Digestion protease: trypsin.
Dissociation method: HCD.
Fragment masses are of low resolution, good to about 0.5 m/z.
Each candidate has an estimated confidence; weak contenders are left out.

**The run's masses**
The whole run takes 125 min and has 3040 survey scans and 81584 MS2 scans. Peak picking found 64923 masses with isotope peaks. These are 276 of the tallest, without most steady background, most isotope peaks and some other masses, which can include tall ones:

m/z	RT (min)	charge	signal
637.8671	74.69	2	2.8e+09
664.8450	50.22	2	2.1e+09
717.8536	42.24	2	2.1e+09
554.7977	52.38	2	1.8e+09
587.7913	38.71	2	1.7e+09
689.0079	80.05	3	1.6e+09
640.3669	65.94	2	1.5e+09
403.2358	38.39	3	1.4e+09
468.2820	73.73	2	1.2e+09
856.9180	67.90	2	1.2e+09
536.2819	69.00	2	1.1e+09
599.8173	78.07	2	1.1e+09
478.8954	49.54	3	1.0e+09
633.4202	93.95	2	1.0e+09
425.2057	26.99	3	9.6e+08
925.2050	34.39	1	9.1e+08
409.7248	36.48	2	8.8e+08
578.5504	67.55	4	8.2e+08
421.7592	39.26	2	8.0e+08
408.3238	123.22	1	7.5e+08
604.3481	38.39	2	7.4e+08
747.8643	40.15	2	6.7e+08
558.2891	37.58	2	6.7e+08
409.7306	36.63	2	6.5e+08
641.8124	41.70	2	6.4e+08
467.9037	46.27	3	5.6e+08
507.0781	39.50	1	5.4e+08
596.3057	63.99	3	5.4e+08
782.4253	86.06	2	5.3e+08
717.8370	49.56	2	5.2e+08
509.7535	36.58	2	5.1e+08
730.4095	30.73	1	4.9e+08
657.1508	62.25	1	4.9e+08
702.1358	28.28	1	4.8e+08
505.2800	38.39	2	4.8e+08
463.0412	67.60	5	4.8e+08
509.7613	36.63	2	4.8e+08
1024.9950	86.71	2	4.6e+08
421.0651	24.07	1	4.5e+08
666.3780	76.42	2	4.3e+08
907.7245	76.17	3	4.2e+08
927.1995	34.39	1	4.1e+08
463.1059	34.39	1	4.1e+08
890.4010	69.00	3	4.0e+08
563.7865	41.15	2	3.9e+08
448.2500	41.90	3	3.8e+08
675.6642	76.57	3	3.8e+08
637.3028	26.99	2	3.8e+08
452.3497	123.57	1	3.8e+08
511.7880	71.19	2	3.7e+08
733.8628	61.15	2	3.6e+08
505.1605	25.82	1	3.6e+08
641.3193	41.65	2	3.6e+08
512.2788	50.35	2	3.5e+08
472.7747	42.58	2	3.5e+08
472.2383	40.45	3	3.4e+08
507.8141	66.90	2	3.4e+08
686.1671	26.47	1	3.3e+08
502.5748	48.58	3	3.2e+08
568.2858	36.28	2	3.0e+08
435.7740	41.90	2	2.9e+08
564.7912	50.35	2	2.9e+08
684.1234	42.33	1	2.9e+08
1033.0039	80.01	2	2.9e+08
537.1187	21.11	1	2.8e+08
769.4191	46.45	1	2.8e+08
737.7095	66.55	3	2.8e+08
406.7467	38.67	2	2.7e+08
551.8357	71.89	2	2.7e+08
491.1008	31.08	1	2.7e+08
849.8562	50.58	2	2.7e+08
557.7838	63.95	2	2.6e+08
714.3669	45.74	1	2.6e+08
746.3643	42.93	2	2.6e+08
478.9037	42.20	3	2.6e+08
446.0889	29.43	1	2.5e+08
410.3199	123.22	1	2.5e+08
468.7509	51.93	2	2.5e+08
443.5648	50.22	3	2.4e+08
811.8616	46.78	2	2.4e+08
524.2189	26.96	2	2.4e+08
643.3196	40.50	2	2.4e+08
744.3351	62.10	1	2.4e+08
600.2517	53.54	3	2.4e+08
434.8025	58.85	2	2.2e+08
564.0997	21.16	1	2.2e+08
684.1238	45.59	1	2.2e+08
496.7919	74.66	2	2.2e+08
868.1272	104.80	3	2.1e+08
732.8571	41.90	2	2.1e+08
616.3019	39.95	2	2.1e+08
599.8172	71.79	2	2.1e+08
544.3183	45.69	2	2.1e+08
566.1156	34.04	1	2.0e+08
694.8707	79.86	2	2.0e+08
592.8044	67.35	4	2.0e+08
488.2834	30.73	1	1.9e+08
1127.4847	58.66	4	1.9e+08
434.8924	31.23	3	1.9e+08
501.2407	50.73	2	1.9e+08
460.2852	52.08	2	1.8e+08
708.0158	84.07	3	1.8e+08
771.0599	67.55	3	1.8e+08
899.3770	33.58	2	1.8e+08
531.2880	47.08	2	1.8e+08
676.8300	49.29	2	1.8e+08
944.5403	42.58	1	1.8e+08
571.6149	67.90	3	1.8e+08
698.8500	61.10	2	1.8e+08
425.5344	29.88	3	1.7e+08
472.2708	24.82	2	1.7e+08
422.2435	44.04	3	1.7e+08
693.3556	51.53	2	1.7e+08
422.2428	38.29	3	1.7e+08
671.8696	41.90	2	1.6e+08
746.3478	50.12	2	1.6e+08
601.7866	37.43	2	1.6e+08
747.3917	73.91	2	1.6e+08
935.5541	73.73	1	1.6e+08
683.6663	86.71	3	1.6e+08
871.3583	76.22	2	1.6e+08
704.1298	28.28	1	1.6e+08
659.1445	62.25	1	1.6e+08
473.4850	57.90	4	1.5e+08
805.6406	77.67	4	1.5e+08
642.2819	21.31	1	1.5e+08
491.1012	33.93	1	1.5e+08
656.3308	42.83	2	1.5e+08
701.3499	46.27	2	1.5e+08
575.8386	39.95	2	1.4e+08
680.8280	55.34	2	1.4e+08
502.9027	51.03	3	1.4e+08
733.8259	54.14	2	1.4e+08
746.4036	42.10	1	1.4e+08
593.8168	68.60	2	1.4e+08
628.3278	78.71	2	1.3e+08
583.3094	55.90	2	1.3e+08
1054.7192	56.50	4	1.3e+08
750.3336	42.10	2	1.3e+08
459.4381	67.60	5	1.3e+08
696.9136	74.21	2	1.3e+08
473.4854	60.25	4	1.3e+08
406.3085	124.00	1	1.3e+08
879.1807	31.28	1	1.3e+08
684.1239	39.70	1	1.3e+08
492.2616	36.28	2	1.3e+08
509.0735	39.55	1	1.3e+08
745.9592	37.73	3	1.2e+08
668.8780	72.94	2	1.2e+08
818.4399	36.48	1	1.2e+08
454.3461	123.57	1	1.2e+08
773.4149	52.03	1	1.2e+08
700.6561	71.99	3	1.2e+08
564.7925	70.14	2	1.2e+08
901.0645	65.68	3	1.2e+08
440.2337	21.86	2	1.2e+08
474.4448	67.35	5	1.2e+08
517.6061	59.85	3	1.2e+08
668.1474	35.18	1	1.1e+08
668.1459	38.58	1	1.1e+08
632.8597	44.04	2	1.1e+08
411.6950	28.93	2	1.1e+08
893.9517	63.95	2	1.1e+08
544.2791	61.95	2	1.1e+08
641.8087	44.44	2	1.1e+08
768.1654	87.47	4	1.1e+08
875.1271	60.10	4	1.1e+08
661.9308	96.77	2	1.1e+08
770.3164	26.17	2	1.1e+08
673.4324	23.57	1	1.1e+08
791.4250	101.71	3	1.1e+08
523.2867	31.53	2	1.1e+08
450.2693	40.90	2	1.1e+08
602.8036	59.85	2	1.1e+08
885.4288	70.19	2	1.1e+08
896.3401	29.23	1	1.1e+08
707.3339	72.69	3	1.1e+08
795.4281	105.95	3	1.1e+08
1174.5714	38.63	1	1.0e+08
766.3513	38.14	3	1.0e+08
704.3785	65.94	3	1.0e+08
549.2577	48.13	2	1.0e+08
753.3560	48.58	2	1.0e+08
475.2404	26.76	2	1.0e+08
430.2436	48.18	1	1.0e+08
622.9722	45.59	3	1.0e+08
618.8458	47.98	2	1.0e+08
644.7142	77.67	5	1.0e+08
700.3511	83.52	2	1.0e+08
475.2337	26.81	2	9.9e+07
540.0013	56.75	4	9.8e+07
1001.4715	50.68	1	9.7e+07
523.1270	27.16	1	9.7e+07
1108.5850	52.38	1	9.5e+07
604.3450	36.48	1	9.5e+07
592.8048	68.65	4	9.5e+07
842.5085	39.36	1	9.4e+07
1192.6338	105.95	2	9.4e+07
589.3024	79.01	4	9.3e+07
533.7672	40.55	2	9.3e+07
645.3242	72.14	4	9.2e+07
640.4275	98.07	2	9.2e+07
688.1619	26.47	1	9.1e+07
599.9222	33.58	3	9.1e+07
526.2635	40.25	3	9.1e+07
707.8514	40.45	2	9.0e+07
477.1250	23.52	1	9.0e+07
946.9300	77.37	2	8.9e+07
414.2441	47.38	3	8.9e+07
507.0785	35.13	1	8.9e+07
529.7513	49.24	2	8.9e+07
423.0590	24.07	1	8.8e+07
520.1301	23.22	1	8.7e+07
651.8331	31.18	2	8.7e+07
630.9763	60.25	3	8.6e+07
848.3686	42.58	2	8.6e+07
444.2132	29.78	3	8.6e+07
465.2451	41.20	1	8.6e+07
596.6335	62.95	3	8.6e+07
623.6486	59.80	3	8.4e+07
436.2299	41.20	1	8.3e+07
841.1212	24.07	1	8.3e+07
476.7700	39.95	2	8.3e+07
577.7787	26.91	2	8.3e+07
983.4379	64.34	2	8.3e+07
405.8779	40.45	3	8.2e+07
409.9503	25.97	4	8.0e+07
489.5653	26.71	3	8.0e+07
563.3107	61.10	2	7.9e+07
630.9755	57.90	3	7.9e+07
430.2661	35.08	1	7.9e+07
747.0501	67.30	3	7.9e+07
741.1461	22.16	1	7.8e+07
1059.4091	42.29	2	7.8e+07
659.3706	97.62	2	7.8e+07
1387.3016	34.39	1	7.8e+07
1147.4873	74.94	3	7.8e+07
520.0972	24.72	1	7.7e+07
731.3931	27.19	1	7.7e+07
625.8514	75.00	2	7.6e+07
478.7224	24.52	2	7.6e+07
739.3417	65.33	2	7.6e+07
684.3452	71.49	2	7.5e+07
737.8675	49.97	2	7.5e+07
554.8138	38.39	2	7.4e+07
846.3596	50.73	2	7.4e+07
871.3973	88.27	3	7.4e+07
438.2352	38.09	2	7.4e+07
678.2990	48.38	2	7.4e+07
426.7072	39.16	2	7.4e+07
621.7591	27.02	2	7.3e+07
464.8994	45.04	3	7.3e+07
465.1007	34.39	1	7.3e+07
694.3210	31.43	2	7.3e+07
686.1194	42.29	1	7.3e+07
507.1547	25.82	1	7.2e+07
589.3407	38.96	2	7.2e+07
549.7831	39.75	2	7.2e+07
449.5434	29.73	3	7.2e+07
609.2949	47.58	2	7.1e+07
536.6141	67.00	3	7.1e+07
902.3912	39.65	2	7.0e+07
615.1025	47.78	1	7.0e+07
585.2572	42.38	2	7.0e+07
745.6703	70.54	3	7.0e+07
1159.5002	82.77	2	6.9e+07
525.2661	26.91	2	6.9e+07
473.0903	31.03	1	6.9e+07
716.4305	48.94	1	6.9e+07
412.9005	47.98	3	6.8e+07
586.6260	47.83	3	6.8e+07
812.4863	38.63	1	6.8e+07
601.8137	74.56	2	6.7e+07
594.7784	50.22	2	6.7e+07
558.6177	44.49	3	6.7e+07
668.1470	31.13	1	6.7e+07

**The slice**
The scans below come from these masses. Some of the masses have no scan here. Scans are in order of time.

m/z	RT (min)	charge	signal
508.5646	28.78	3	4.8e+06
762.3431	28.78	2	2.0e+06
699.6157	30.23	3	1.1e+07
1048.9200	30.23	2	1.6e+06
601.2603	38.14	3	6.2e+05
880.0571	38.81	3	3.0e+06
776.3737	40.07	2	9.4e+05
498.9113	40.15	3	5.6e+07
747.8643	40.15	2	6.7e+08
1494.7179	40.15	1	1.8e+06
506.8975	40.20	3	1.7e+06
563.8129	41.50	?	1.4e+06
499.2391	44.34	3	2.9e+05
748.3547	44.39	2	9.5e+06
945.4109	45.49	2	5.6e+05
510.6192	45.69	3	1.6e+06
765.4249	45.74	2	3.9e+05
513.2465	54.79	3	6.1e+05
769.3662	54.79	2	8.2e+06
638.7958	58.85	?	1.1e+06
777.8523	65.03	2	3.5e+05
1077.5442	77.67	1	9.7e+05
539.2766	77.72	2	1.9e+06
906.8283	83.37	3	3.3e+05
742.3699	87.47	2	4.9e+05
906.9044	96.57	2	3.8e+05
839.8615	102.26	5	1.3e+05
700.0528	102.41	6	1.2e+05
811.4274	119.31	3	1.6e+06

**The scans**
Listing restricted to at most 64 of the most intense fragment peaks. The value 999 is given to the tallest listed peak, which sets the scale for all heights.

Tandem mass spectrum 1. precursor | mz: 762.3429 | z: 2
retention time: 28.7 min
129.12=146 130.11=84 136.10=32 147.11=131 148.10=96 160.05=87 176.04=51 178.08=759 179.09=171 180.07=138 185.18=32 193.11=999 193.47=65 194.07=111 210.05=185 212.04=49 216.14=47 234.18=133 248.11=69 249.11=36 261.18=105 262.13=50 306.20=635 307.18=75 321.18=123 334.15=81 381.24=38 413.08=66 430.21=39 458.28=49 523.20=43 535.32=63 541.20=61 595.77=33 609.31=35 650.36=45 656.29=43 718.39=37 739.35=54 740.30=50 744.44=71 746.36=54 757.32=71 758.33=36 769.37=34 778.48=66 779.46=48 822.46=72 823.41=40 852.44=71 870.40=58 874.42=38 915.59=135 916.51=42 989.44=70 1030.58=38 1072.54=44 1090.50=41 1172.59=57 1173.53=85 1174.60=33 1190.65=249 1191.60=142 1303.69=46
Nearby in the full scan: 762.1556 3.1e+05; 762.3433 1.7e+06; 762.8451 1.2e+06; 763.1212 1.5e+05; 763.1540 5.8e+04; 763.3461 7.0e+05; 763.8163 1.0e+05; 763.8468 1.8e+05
Proposed peptide: [Carbamidomethyl]-YIC[Carbamidomethyl]DHQDTLSSK
Confidence: very likely, 85%
Could also be: nothing close
Peak identities: 129.12: y1-H2O, 136.10: imm(Y), 147.11: y1, 193.11: a1, 216.14: y2-H2O, 234.18: y2, 306.20: a2, 321.18: y3, 334.15: b2, 458.28: y8 2+, 535.32: y5, 595.77: y10 2+, 609.31: b4, 650.36: y6, 718.39: a5, 746.36: b5, 778.48: y7, 874.42: b6, 915.59: y8, 916.51: y8 iso1, 989.44: b7, 1030.58: y9, 1072.54: b8-H2O, 1090.50: b8, 1172.59: y10-H2O, 1173.53: y10-NH3, 1174.60: y10-NH3 iso1, 1190.65: y10, 1191.60: y10 iso1, 1303.69: y11

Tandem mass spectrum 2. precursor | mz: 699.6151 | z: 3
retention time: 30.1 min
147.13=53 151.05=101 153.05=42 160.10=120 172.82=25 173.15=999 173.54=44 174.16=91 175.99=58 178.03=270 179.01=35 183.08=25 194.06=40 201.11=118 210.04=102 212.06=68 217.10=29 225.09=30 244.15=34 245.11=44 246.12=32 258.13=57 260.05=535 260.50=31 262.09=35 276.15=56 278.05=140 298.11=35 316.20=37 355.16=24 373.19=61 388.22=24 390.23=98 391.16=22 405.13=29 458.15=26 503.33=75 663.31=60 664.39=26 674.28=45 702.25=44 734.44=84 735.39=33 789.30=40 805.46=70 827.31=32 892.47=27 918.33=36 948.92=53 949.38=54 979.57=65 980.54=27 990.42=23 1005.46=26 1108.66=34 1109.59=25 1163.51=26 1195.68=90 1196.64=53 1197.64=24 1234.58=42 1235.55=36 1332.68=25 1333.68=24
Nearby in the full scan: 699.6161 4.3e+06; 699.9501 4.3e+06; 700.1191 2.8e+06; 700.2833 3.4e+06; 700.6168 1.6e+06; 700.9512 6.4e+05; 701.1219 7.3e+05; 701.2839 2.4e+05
Proposed peptide: SLDEC[Carbamidomethyl]C[Carbamidomethyl]HSESSAAC[Carbamidomethyl]LNEK
Confidence: near certain, 99%
Could also be: nothing close
Peak identities: 147.13: y1, 173.15: a2, 201.11: b2, 276.15: y2, 316.20: b3, 373.19: y3-NH3, 390.23: y3, 391.16: y3 iso1, 503.33: y4, 663.31: y5, 664.39: y5 iso1, 734.44: y6, 735.39: y6 iso1, 805.46: y7, 892.47: y8, 948.92: y16 2+, 979.57: y9, 980.54: y9 iso1, 1005.46: y17 2+, 1108.66: y10, 1109.59: y10 iso1, 1195.68: y11, 1196.64: y11 iso1, 1332.68: y12, 1333.68: y12 iso1

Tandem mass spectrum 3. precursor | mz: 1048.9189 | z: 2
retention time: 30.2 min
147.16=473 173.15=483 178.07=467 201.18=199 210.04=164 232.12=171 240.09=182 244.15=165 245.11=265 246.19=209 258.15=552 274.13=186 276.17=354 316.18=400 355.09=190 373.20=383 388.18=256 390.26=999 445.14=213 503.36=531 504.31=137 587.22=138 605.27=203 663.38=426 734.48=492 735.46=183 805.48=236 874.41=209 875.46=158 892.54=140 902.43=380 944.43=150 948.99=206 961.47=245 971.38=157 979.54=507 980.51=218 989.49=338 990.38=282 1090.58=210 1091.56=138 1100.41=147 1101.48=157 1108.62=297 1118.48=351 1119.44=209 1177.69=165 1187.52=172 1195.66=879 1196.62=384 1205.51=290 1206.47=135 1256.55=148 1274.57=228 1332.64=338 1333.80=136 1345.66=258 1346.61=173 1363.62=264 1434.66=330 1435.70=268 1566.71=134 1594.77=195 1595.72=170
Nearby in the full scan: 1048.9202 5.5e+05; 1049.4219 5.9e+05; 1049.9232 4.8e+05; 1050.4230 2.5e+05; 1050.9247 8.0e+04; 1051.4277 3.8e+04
The same neutral mass as scan 2, in a different charge state and at about the same time. The peaks in common include scan 2's y6, y7, y8, y9, y10, y11, y12 and y16 2+.
Proposed peptide: SLDEC[Carbamidomethyl]C[Carbamidomethyl]HSESSAAC[Carbamidomethyl]LNEK
Confidence: near certain, 99%
Could also be: nothing close
Peak identities: 147.16: y1, 173.15: a2, 201.18: b2, 276.17: y2, 316.18: b3, 390.26: y3, 445.14: b4, 503.36: y4, 504.31: y4 iso1, 587.22: b5-H2O, 605.27: b5, 663.38: y5, 734.48: y6, 735.46: y6 iso1, 805.48: y7, 874.41: a7, 892.54: y8, 902.43: b7, 948.99: y16 2+, 961.47: a8, 971.38: b8-H2O, 979.54: y9, 980.51: y9 iso1, 989.49: b8, 1090.58: y10-H2O, 1100.41: b9-H2O, 1108.62: y10, 1118.48: b9, 1119.44: b9 iso1, 1187.52: b10-H2O, 1195.66: y11, 1196.62: y11 iso1, 1205.51: b10, 1206.47: b10 iso1, 1274.57: b11-H2O, 1332.64: y12, 1333.80: y12 iso1, 1345.66: b12-H2O, 1346.61: b12-H2O iso1, 1363.62: b12, 1434.66: b13, 1435.70: b13 iso1, 1594.77: b14, 1595.72: b14 iso1

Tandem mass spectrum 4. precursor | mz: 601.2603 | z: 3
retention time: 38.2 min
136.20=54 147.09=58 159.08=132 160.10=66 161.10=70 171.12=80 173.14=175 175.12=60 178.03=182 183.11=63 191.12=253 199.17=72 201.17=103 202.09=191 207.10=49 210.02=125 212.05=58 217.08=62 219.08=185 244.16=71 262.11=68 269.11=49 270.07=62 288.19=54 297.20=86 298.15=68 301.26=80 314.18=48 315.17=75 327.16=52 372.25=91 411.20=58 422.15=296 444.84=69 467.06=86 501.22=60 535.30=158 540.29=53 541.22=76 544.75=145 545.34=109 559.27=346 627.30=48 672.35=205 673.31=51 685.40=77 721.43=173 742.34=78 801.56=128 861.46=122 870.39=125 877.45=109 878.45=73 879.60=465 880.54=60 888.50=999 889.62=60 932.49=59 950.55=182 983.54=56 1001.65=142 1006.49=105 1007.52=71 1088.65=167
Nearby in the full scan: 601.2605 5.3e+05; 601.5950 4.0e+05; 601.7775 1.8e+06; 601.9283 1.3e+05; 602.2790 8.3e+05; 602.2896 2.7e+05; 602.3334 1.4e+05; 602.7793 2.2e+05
Proposed peptide: TSEDPEHEGC[Carbamidomethyl]DLSLGR
Confidence: very likely, 90%
Could also be: nothing close
Peak identities: 161.10: a2, 171.12: b2-H2O, 173.14: y3 2+, 175.12: y1, 327.16: y3-H2O, 545.34: y5, 685.40: y12 2+, 877.45: y8, 878.45: y8 iso1, 1006.49: y9, 1007.52: y9 iso1

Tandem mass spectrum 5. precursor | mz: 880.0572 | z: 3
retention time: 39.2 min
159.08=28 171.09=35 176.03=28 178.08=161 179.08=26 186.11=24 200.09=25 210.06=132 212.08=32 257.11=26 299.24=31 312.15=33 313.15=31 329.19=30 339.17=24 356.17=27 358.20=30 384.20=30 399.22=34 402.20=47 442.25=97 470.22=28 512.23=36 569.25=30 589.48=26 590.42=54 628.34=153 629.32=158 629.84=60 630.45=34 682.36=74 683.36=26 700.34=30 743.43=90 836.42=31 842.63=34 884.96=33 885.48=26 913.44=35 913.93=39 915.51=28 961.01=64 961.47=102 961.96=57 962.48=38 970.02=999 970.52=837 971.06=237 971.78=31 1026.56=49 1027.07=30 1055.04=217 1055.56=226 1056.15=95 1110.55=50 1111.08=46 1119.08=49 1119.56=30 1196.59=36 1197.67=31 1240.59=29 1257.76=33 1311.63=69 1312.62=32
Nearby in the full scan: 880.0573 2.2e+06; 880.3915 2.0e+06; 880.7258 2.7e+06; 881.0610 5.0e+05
Proposed peptide: C[Carbamidomethyl]IKKYYDGWLIC[Carbamidomethyl]EEPTC[Carbamidomethyl]C[Carbamidomethyl]SR
Confidence: very likely, 90%
Could also be: nothing close
Peak identities: 159.08: imm(W), 384.20: b3-H2O, 402.20: b3, 512.23: b4-H2O, 1055.04: y16 2+, 1119.08: y17 2+, 1196.59: b9-H2O, 1197.67: b9-H2O iso1, 1311.63: y10, 1312.62: y10 iso1

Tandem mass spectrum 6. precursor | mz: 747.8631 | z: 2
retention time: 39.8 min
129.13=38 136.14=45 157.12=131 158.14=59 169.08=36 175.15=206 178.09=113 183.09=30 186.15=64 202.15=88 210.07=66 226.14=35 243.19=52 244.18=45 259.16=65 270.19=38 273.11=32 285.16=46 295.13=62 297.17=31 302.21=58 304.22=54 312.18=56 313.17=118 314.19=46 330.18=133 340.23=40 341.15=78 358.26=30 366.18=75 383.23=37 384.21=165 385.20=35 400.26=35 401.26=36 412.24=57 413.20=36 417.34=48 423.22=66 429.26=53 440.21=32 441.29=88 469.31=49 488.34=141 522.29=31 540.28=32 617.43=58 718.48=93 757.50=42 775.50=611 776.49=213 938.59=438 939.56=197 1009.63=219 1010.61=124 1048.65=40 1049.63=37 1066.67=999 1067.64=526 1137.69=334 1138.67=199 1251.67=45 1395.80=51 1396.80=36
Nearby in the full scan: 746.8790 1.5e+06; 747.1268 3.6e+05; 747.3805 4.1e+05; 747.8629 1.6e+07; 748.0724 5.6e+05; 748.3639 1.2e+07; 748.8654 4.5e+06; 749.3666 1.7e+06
Proposed peptide: VGSNAGAYGTEALER
Confidence: near certain, 99%
Could also be: nothing close
Peak identities: 129.13: a2, 136.14: imm(Y), 157.12: b2, 175.15: y1, 226.14: b3-H2O, 244.18: b3, 304.22: y2, 330.18: a4, 340.23: b4-H2O, 341.15: b4-NH3, 358.26: b4, 400.26: y3-NH3, 401.26: a5, 412.24: b5-NH3, 417.34: y3, 429.26: b5, 469.31: b6-NH3, 488.34: y4, 540.28: b7-NH3, 617.43: y5, 718.48: y6, 757.50: y7-H2O, 775.50: y7, 776.49: y7 iso1, 938.59: y8, 939.56: y8 iso1, 1009.63: y9, 1010.61: y9 iso1, 1048.65: y10-H2O, 1066.67: y10, 1067.64: y10 iso1, 1137.69: y11, 1138.67: y11 iso1, 1251.67: y12, 1395.80: y14, 1396.80: y14 iso1

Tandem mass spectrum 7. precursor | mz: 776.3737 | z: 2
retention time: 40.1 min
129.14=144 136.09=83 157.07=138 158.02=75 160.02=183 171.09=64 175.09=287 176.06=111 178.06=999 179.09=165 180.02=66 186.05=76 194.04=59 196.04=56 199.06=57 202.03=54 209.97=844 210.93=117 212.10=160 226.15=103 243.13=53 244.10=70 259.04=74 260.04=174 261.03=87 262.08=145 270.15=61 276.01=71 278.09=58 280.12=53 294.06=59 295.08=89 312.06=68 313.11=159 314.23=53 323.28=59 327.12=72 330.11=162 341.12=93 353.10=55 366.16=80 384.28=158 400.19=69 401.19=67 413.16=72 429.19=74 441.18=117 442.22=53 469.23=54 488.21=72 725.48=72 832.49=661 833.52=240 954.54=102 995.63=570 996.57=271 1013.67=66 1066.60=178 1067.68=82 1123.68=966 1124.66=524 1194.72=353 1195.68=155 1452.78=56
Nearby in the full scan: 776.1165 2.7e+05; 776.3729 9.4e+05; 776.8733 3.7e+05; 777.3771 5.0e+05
Against scan 6, this peptide measures about 57.02 Da heavier. Shared peaks include scan 6's b2, b3, b5, y1 and y4. Shifted by that mass: scan 6's y7 to 832.49, y8 to 995.63, y9 to 1066.60, y10 to 1123.68, y11 to 1194.72.
Proposed peptide: VGSNAGAYGTE[Carbamidomethyl]ALER
Confidence: likely, 70%
Could also be: nothing close
Peak identities: 129.14: a2, 136.09: imm(Y), 157.07: b2, 175.09: y1, 226.15: b3-H2O, 244.10: b3, 330.11: a4, 341.12: b4-NH3, 400.19: y3-NH3, 429.19: b5, 469.23: b6-NH3, 488.21: y4, 832.49: y7, 833.52: y7 iso1, 995.63: y8, 996.57: y8 iso1, 1066.60: y9, 1067.68: y9 iso1, 1123.68: y10, 1124.66: y10 iso1, 1194.72: y11, 1195.68: y11 iso1, 1452.78: y14

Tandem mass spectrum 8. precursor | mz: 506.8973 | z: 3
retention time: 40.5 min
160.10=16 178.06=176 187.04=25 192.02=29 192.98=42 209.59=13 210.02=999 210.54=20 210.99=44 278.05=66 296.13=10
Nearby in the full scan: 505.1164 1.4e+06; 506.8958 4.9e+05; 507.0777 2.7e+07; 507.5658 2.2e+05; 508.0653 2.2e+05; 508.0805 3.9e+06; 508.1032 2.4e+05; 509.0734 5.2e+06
Proposed peptide: no peptide assigned

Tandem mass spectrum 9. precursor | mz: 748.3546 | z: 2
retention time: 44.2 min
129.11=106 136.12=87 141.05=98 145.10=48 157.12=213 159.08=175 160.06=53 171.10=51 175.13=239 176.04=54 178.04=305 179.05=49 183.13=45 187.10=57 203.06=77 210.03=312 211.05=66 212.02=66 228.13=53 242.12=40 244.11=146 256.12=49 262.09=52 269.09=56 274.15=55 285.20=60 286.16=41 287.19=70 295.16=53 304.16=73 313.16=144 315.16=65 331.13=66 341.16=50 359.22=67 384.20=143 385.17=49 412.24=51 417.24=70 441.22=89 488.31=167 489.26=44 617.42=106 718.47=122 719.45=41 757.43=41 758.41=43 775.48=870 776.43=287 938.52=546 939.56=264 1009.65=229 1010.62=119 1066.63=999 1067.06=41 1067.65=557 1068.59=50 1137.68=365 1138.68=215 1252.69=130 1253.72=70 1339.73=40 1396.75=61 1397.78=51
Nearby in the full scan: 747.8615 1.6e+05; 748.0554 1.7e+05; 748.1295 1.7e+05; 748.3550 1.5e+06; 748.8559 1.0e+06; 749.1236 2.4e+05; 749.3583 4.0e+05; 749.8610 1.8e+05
Against scan 6, the neutral mass is about 0.98 Da heavier. Shared peaks include that scan's y4, y5, y6, y7, y8, y9, y10 and y11.
Proposed peptide: VGSN[Deamidated]AGAYGTEALER
Confidence: near certain, 98%
Could also be: nothing close
Peak identities: 129.11: a2, 136.12: imm(Y), 157.12: b2, 175.13: y1, 244.11: b3, 287.19: y2-NH3, 304.16: y2, 341.16: b4-H2O, 359.22: b4, 412.24: b5-H2O, 417.24: y3, 488.31: y4, 489.26: y4 iso1, 617.42: y5, 718.47: y6, 719.45: y6 iso1, 757.43: y7-H2O, 758.41: y7-NH3, 775.48: y7, 776.43: y7 iso1, 938.52: y8, 939.56: y8 iso1, 1009.65: y9, 1010.62: y9 iso1, 1066.63: y10, 1137.68: y11, 1138.68: y11 iso1, 1252.69: y12, 1253.72: y12 iso1, 1339.73: y13, 1396.75: y14, 1397.78: y14 iso1

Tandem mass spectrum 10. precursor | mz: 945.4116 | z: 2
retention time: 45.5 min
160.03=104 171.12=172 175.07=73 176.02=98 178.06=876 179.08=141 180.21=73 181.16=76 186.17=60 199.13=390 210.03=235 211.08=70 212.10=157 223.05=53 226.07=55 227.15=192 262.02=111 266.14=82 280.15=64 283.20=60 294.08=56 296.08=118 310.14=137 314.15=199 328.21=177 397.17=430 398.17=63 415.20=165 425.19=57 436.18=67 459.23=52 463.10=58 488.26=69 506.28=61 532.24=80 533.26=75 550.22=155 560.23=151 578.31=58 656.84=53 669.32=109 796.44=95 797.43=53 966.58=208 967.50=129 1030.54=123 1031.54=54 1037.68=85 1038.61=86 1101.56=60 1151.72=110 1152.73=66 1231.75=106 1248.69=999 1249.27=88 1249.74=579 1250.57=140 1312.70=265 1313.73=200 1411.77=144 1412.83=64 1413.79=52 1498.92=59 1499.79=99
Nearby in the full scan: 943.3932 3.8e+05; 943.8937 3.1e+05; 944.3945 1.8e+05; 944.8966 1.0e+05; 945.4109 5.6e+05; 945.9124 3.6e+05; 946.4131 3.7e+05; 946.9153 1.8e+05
Proposed peptide: TPESYPNAGLTM[Oxidation]NYC[Carbamidomethyl]R
Confidence: very likely, 90%
Could also be: nothing close
Peak identities: 171.12: a2, 175.07: y1, 181.16: b2-H2O, 199.13: b2, 310.14: b3-H2O, 328.21: b3, 397.17: b4-H2O, 415.20: b4, 550.22: a5, 560.23: b5-H2O, 578.31: b5, 656.84: y11 2+, 1030.54: y8 or b10, 1101.56: y9, 1312.70: y11, 1313.73: y11 iso1

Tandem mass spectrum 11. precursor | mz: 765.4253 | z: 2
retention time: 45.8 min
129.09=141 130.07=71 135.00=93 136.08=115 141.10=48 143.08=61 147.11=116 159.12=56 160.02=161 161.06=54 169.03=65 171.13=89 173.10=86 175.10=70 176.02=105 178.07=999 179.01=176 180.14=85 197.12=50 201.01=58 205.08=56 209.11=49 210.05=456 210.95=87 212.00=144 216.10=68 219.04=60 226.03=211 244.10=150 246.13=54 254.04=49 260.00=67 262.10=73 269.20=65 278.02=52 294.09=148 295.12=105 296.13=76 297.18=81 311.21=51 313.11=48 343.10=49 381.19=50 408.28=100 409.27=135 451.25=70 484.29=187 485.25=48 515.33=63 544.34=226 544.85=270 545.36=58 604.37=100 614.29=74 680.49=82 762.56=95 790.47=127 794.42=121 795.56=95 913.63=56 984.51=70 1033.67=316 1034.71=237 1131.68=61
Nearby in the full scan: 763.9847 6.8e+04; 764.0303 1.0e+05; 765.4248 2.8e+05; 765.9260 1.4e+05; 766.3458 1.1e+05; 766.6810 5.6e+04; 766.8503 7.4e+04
Proposed peptide: APGASIPVAGLGASHPK
Confidence: very likely, 90%
Could also be: nothing close
Peak identities: 129.09: y1-H2O, 141.10: a2, 147.11: y1, 169.03: b2, 226.03: b3, 244.10: y2, 269.20: a4, 297.18: b4, 381.19: y3, 451.25: y4-NH3, 1033.67: y11, 1034.71: y11 iso1, 1131.68: b14-H2O

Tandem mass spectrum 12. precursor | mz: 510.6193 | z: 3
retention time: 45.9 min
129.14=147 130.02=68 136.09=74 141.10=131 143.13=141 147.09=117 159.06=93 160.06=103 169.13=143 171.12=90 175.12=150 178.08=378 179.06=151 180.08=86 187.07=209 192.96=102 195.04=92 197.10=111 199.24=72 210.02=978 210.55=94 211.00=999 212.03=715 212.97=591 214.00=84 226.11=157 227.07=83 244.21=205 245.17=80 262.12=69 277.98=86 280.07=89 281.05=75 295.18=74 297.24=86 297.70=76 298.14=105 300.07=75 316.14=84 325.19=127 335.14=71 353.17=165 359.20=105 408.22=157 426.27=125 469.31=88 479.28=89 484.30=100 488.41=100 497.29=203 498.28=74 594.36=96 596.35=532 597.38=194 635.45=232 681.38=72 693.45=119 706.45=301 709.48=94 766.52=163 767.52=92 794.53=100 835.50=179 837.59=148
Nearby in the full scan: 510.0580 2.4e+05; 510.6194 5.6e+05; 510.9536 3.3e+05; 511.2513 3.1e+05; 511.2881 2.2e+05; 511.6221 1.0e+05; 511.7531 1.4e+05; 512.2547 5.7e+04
Same neutral mass as scan 11, at another charge and at about the same time. Shared peaks include scan 11's b2, b3, b4, y1 and y2.
Proposed peptide: APGASIPVAGLGASHPK
Confidence: near certain, 99%
Could also be: nothing close
Peak identities: 129.14: y1-H2O, 141.10: a2, 147.09: y1, 169.13: b2, 226.11: b3, 244.21: y2, 297.24: b4, 297.70: b7 2+, 479.28: b6-H2O, 497.29: b6, 498.28: b6 iso1, 594.36: b7, 596.35: y6, 597.38: y6 iso1, 681.38: y15 2+, 693.45: b8, 709.48: y7, 766.52: y8, 767.52: y8 iso1, 837.59: y9

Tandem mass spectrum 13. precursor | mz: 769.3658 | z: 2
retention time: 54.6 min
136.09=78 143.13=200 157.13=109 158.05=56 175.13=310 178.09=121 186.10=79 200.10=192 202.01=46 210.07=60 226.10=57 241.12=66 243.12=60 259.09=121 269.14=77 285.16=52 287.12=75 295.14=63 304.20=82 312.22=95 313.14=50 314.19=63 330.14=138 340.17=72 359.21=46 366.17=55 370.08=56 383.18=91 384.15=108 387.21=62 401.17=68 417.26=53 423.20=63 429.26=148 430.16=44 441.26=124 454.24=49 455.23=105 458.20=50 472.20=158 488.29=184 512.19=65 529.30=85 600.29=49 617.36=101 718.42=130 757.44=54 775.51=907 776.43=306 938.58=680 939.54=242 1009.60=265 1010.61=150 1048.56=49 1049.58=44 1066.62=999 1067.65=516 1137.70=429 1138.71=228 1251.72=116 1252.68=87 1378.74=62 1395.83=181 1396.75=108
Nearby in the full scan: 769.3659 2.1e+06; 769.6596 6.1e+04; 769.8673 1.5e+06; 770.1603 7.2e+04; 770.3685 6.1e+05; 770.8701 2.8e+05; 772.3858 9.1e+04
Against scan 6, the neutral mass is about 43.01 Da heavier. Shared peaks include scan 6's y6, y7, y8, y9, y10, y11, y12 and y14. Moved by the same mass: scan 6's b2 to 200.10, b4 to 401.17, b5 to 472.20.
Proposed peptide: [Carbamyl]-VGSNAGAYGTEALER
Confidence: likely, 80%
Could also be: nothing close
Peak identities: 136.09: imm(Y), 143.13: b1, 157.13: y1-H2O, 175.13: y1, 200.10: b2, 259.09: a3, 269.14: b3-H2O, 304.20: y2, 383.18: b4-H2O, 384.15: b4-NH3, 401.17: b4, 417.26: y3, 454.24: b5-H2O, 455.23: b5-NH3, 472.20: b5, 488.29: y4, 512.19: b6-NH3, 529.30: b6, 600.29: b7, 617.36: y5, 718.42: y6, 757.44: y7-H2O, 775.51: y7, 776.43: y7 iso1, 938.58: y8, 939.54: y8 iso1, 1009.60: y9, 1010.61: y9 iso1, 1048.56: y10-H2O, 1066.62: y10, 1067.65: y10 iso1, 1137.70: y11, 1138.71: y11 iso1, 1251.72: y12, 1252.68: y12 iso1, 1378.74: y14-NH3, 1395.83: y14, 1396.75: y14 iso1

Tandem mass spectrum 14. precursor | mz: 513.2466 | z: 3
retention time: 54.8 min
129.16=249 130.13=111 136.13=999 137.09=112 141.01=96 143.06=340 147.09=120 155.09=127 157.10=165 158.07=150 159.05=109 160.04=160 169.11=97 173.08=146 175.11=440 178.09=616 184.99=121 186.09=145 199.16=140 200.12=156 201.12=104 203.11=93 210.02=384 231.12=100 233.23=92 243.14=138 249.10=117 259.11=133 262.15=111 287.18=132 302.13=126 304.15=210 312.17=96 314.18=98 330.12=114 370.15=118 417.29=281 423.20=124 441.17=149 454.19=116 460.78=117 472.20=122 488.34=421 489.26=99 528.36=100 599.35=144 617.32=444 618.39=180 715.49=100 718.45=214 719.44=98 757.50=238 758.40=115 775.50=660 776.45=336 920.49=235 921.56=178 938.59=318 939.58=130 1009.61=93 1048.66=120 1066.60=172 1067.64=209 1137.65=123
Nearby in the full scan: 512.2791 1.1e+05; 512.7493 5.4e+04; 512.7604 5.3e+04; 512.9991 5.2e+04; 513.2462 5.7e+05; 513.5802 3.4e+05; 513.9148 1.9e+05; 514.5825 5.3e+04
Against scan 6, the neutral mass is about 43.01 Da heavier. Recurring here: scan 6's y4, y5, y6, y7, y8, y9, y10 and y11. Moved by the same mass: that scan's b2 to 200.12, b3 to 287.18, b5 to 472.20.
Proposed peptide: [Carbamyl]-VGSNAGAYGTEALER
Confidence: very likely, 85%
Could also be: nothing close
Peak identities: 136.13: imm(Y), 143.06: b1, 157.10: y1-H2O, 175.11: y1, 200.12: b2, 259.11: a3, 287.18: b3, 304.15: y2, 417.29: y3, 472.20: b5, 488.34: y4, 489.26: y4 iso1, 599.35: y5-H2O, 617.32: y5, 618.39: y5 iso1, 718.45: y6, 719.44: y6 iso1, 775.50: y7, 776.45: y7 iso1, 938.59: y8, 939.58: y8 iso1, 1009.61: y9, 1066.60: y10, 1137.65: y11

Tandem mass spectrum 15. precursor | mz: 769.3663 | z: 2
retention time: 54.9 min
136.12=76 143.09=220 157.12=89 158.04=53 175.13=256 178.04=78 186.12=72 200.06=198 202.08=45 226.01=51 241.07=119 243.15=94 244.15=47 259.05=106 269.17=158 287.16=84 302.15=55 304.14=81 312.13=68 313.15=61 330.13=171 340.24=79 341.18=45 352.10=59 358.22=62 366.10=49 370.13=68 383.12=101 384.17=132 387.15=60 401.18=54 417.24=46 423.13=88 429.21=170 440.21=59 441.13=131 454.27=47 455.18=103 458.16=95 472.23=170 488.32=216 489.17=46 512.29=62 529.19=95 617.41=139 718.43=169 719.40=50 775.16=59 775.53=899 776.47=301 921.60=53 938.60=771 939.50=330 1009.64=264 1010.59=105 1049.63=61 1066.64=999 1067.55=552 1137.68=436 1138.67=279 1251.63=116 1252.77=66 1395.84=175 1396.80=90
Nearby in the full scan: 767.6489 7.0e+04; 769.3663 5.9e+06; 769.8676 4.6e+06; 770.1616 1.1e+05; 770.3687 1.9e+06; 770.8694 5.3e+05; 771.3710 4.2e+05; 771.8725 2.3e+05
Same neutral mass as scan 14, at another charge and at about the same time. Recurring here: that scan's y4, y5, y6, y7, y8, y9, y10 and y11.
Proposed peptide: [Carbamyl]-VGSNAGAYGTEALER
Confidence: likely, 80%
Could also be: nothing close
Peak identities: 136.12: imm(Y), 143.09: b1, 157.12: y1-H2O, 175.13: y1, 200.06: b2, 259.05: a3, 269.17: b3-H2O, 287.16: b3, 304.14: y2, 383.12: b4-H2O, 384.17: b4-NH3, 401.18: b4, 417.24: y3, 454.27: b5-H2O, 455.18: b5-NH3, 472.23: b5, 488.32: y4, 489.17: y4 iso1, 512.29: b6-NH3, 529.19: b6, 617.41: y5, 718.43: y6, 719.40: y6 iso1, 775.53: y7, 776.47: y7 iso1, 938.60: y8, 939.50: y8 iso1, 1009.64: y9, 1010.59: y9 iso1, 1049.63: y10-NH3, 1066.64: y10, 1067.55: y10 iso1, 1137.68: y11, 1138.67: y11 iso1, 1251.63: y12, 1252.77: y12 iso1, 1395.84: y14, 1396.80: y14 iso1

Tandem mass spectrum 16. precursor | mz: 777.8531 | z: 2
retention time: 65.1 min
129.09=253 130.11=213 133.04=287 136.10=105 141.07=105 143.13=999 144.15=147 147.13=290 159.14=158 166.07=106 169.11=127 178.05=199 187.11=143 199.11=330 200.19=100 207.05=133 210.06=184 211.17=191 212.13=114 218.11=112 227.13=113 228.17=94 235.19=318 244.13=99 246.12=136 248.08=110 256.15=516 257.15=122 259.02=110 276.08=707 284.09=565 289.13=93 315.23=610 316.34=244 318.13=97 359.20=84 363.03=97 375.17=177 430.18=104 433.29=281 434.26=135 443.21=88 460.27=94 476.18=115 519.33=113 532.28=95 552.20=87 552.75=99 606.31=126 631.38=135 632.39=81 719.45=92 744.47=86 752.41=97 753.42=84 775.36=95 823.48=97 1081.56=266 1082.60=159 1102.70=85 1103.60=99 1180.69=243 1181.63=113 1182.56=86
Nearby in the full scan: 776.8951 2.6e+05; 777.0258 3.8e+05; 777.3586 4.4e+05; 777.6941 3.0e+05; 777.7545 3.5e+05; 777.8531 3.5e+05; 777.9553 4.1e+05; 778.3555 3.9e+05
Proposed peptide: DC[Carbamidomethyl]VVSC[Carbamidomethyl]DLSC[Carbamidomethyl]IVK
Confidence: near certain, 99%
Could also be: nothing close
Peak identities: 129.09: y1-H2O, 147.13: y1, 246.12: y2, 248.08: a2, 276.08: b2, 359.20: y3, 375.17: b3, 519.33: y4, 606.31: y5, 719.45: y6, 1081.56: y9, 1082.60: y9 iso1, 1180.69: y10, 1181.63: y10 iso1

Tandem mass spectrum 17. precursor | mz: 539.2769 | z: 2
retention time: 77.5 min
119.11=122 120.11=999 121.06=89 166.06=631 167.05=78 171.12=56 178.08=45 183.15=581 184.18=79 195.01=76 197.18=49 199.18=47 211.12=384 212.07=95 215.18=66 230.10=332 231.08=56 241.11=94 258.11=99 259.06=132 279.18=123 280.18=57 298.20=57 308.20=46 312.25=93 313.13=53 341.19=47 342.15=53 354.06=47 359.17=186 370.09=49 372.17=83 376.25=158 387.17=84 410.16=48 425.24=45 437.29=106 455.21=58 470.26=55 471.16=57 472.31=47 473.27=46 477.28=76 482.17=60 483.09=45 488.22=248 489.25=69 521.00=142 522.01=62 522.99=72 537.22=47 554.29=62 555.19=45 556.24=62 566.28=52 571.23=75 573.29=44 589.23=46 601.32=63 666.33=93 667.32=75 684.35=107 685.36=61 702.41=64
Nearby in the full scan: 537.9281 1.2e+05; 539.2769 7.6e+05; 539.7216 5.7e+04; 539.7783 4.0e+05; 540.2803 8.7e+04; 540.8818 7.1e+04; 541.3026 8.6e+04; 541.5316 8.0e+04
Proposed peptide: TQEELTPLF
Confidence: near certain, 99%
Could also be: nothing close
Peak identities: 120.11: imm(F), 166.06: y1, 230.10: b2, 279.18: y2, 341.19: b3-H2O, 342.15: b3-NH3, 359.17: b3, 376.25: y3, 470.26: b4-H2O, 471.16: b4-NH3, 477.28: y4, 488.22: b4, 489.25: b4 iso1, 601.32: b5, 684.35: b6-H2O, 702.41: b6

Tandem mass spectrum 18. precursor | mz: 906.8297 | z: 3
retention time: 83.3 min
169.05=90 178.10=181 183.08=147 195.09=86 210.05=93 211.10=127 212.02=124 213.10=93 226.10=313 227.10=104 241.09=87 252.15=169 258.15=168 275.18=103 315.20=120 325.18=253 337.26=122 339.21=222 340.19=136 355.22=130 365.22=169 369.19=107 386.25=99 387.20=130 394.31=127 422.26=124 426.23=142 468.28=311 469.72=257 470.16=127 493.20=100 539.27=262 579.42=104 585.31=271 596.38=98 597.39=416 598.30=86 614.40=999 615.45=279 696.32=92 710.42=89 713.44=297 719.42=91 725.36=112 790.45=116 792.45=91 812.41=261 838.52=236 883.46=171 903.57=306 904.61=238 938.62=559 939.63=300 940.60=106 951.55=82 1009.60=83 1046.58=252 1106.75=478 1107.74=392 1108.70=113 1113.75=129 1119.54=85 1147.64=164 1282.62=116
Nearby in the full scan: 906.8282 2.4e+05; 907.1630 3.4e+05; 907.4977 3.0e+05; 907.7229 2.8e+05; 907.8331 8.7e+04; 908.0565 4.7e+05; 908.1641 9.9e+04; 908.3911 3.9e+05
Proposed peptide: GPPLPQEAIPLQEELPAPQVPIEQK
Confidence: near certain, 99%
Could also be: nothing close
Peak identities: 252.15: b3, 258.15: y2-NH3, 275.18: y2, 337.26: a4, 365.22: b4, 386.25: y3-H2O, 387.20: y3-NH3, 596.38: y5-H2O, 597.39: y5-NH3, 598.30: y5-NH3 iso1, 614.40: y5, 615.45: y5 iso1, 713.44: y6, 719.42: b7, 790.45: b8, 903.57: b9, 938.62: y8, 1009.60: y9, 1106.75: y10, 1107.74: y10 iso1, 1113.75: b11, 1282.62: y23 2+

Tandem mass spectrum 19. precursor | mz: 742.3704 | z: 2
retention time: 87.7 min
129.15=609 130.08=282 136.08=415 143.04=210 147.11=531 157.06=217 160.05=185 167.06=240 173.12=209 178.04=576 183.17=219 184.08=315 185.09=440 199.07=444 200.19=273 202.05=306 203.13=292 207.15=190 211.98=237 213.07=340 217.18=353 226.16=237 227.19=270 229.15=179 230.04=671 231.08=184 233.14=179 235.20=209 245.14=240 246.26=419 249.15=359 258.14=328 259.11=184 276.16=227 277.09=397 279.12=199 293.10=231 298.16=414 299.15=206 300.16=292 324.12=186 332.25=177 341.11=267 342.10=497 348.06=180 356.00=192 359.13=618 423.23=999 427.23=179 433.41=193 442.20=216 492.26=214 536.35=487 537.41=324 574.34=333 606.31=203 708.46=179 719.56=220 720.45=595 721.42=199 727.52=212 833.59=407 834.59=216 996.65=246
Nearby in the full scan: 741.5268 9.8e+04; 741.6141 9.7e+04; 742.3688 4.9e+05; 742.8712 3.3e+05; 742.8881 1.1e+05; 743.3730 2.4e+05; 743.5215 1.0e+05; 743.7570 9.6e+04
Proposed peptide: NDEEYLALIFEK
Confidence: near certain, 99%
Could also be: nothing close
Peak identities: 129.15: y1-H2O, 136.08: imm(Y), 147.11: y1, 202.05: a2, 211.98: b2-H2O, 213.07: b2-NH3, 230.04: b2, 276.16: y2, 341.11: b3-H2O, 342.10: b3-NH3, 359.13: b3, 423.23: y3, 536.35: y4, 720.45: y6, 721.42: y6 iso1, 833.59: y7, 834.59: y7 iso1, 996.65: y8

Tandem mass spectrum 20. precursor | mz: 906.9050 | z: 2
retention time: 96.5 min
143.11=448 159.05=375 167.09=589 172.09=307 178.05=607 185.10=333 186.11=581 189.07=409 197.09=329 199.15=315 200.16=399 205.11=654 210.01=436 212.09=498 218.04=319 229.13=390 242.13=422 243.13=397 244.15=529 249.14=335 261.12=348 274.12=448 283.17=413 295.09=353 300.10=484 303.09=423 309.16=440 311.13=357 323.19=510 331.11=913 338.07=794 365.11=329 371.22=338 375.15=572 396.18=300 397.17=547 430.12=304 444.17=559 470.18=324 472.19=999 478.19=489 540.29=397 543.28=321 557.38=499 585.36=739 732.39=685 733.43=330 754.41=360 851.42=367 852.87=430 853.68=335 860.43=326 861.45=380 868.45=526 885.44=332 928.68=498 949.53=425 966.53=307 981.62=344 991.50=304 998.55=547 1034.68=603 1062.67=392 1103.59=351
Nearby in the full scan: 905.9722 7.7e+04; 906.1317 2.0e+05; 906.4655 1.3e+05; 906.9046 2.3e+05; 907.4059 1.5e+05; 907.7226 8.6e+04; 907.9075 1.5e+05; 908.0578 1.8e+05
Proposed peptide: GGGQNPPNYLFC[Carbamidomethyl]GLFGD
Confidence: toss-up, 50%
Could also be: nothing close
Peak identities: 172.09: b3, 300.10: b4, 338.07: y3, 396.18: b5-H2O, 885.44: b9, 928.68: y8, 998.55: b10

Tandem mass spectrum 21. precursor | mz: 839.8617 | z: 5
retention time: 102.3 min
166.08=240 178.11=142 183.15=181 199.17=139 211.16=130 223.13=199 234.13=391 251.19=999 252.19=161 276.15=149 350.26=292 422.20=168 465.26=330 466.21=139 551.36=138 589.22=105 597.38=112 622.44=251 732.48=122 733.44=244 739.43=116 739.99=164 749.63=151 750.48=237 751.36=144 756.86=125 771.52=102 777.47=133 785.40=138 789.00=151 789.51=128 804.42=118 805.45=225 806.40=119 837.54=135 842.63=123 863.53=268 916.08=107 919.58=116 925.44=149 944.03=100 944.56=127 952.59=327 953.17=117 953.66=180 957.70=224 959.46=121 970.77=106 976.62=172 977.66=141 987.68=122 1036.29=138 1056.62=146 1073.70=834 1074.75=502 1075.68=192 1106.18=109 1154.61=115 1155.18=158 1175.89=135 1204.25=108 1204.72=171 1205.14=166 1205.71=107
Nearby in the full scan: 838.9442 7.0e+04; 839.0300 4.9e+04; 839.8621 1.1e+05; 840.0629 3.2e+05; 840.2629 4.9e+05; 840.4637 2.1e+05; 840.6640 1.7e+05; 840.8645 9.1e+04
Proposed peptide: LHVDPENFKLLGNVLVVVLARHHGSEFTPLLQAEFQK
Confidence: near certain, 99%
Could also be: nothing close
Peak identities: 223.13: a2, 251.19: b2, 350.26: b3, 422.20: y3, 465.26: b4, 466.21: b4 iso1, 551.36: y4, 597.38: b10 2+, 622.44: y5, 732.48: y6-H2O, 733.44: y6-NH3, 739.43: b13 2+, 750.48: y6, 751.36: y6 iso1, 777.47: a7, 789.00: b14 2+, 805.45: b7, 806.40: b7 iso1, 863.53: y7, 944.56: b17 2+, 952.59: b8, 976.62: y8, 1056.62: y9-NH3, 1073.70: y9, 1074.75: y9 iso1, 1154.61: y20 2+, 1204.25: y21 2+

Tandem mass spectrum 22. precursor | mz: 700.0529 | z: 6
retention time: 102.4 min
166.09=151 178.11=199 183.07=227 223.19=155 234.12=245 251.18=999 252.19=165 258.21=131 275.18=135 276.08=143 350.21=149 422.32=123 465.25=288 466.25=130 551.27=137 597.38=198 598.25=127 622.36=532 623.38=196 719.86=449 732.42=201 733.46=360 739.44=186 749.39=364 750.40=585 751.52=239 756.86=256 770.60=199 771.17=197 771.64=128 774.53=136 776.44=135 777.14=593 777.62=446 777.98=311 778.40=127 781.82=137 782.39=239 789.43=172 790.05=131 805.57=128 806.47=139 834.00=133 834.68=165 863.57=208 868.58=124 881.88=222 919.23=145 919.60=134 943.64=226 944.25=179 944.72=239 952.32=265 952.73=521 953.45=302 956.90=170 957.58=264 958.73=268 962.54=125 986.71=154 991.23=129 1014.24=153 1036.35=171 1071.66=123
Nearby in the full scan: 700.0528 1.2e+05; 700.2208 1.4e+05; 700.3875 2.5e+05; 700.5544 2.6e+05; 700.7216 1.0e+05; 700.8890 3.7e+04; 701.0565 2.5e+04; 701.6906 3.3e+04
Same neutral mass as scan 21, in a different charge state and at about the same time. Shared peaks include scan 21's b10 2+, b13 2+, b17 2+, y3, y4, y5, y6 and y7.
Proposed peptide: LHVDPENFKLLGNVLVVVLARHHGSEFTPLLQAEFQK
Confidence: very likely, 90%
Could also be: nothing close
Peak identities: 223.19: a2, 251.18: b2, 258.21: y2-NH3, 275.18: y2, 350.21: b3, 422.32: y3, 465.25: b4, 551.27: y4, 597.38: b10 2+, 622.36: y5, 623.38: y5 iso1, 732.42: y6-H2O, 739.44: b13 2+, 750.40: y6, 751.52: y6 iso1, 863.57: y7, 944.72: b17 2+

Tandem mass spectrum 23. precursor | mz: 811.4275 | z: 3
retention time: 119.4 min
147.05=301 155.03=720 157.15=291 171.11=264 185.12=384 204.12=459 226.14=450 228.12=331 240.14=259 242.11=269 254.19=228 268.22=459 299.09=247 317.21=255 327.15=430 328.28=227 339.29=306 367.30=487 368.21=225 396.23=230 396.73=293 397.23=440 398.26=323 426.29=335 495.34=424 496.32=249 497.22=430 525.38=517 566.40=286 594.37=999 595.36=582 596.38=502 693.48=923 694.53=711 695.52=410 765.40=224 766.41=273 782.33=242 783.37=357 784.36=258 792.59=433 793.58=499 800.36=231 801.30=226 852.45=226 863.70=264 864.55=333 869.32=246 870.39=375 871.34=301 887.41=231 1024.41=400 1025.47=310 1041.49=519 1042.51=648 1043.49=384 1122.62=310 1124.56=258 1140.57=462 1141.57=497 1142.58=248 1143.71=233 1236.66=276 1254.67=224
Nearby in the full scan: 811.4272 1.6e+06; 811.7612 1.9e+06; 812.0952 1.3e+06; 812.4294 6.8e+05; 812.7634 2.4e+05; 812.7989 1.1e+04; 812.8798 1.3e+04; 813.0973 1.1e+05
Proposed peptide: LEAHGGQGNIQVSVTVHDFPAKK
Confidence: toss-up, 40%
Could also be: nothing close
Peak identities: 147.05: y1, 226.14: b4 2+, 693.48: b7, 864.55: b17 2+ or b9, 870.39: y16 2+, 1042.51: y9, 1043.49: y9 iso1, 1124.56: y10-NH3, 1141.57: y10, 1142.58: y10 iso1

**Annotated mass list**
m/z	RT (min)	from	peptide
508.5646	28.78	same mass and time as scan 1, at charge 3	[Carbamidomethyl]-YIC[Carbamidomethyl]DHQDTLSSK
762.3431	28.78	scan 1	[Carbamidomethyl]-YIC[Carbamidomethyl]DHQDTLSSK
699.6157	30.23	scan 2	SLDEC[Carbamidomethyl]C[Carbamidomethyl]HSESSAAC[Carbamidomethyl]LNEK
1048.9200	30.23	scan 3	SLDEC[Carbamidomethyl]C[Carbamidomethyl]HSESSAAC[Carbamidomethyl]LNEK
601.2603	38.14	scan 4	TSEDPEHEGC[Carbamidomethyl]DLSLGR
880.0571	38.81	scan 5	C[Carbamidomethyl]IKKYYDGWLIC[Carbamidomethyl]EEPTC[Carbamidomethyl]C[Carbamidomethyl]SR
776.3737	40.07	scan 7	VGSNAGAYGTE[Carbamidomethyl]ALER (uncertain)
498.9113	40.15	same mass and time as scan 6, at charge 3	VGSNAGAYGTEALER
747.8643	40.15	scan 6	VGSNAGAYGTEALER
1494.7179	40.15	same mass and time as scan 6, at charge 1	VGSNAGAYGTEALER
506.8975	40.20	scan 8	unassigned
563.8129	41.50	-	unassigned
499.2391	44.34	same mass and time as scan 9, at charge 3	VGSN[Deamidated]AGAYGTEALER
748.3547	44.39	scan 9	VGSN[Deamidated]AGAYGTEALER
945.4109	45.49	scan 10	TPESYPNAGLTM[Oxidation]NYC[Carbamidomethyl]R
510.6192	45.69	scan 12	APGASIPVAGLGASHPK
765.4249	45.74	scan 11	APGASIPVAGLGASHPK
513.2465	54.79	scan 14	[Carbamyl]-VGSNAGAYGTEALER
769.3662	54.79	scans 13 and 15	[Carbamyl]-VGSNAGAYGTEALER (uncertain)
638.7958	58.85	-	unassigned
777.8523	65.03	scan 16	DC[Carbamidomethyl]VVSC[Carbamidomethyl]DLSC[Carbamidomethyl]IVK
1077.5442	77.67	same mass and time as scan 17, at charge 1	TQEELTPLF
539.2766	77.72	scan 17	TQEELTPLF
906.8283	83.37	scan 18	GPPLPQEAIPLQEELPAPQVPIEQK
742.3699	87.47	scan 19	NDEEYLALIFEK
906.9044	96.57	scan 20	GGGQNPPNYLFC[Carbamidomethyl]GLFGD (uncertain)
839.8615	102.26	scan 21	LHVDPENFKLLGNVLVVVLARHHGSEFTPLLQAEFQK
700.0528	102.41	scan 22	LHVDPENFKLLGNVLVVVLARHHGSEFTPLLQAEFQK
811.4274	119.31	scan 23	LEAHGGQGNIQVSVTVHDFPAKK (only a guess)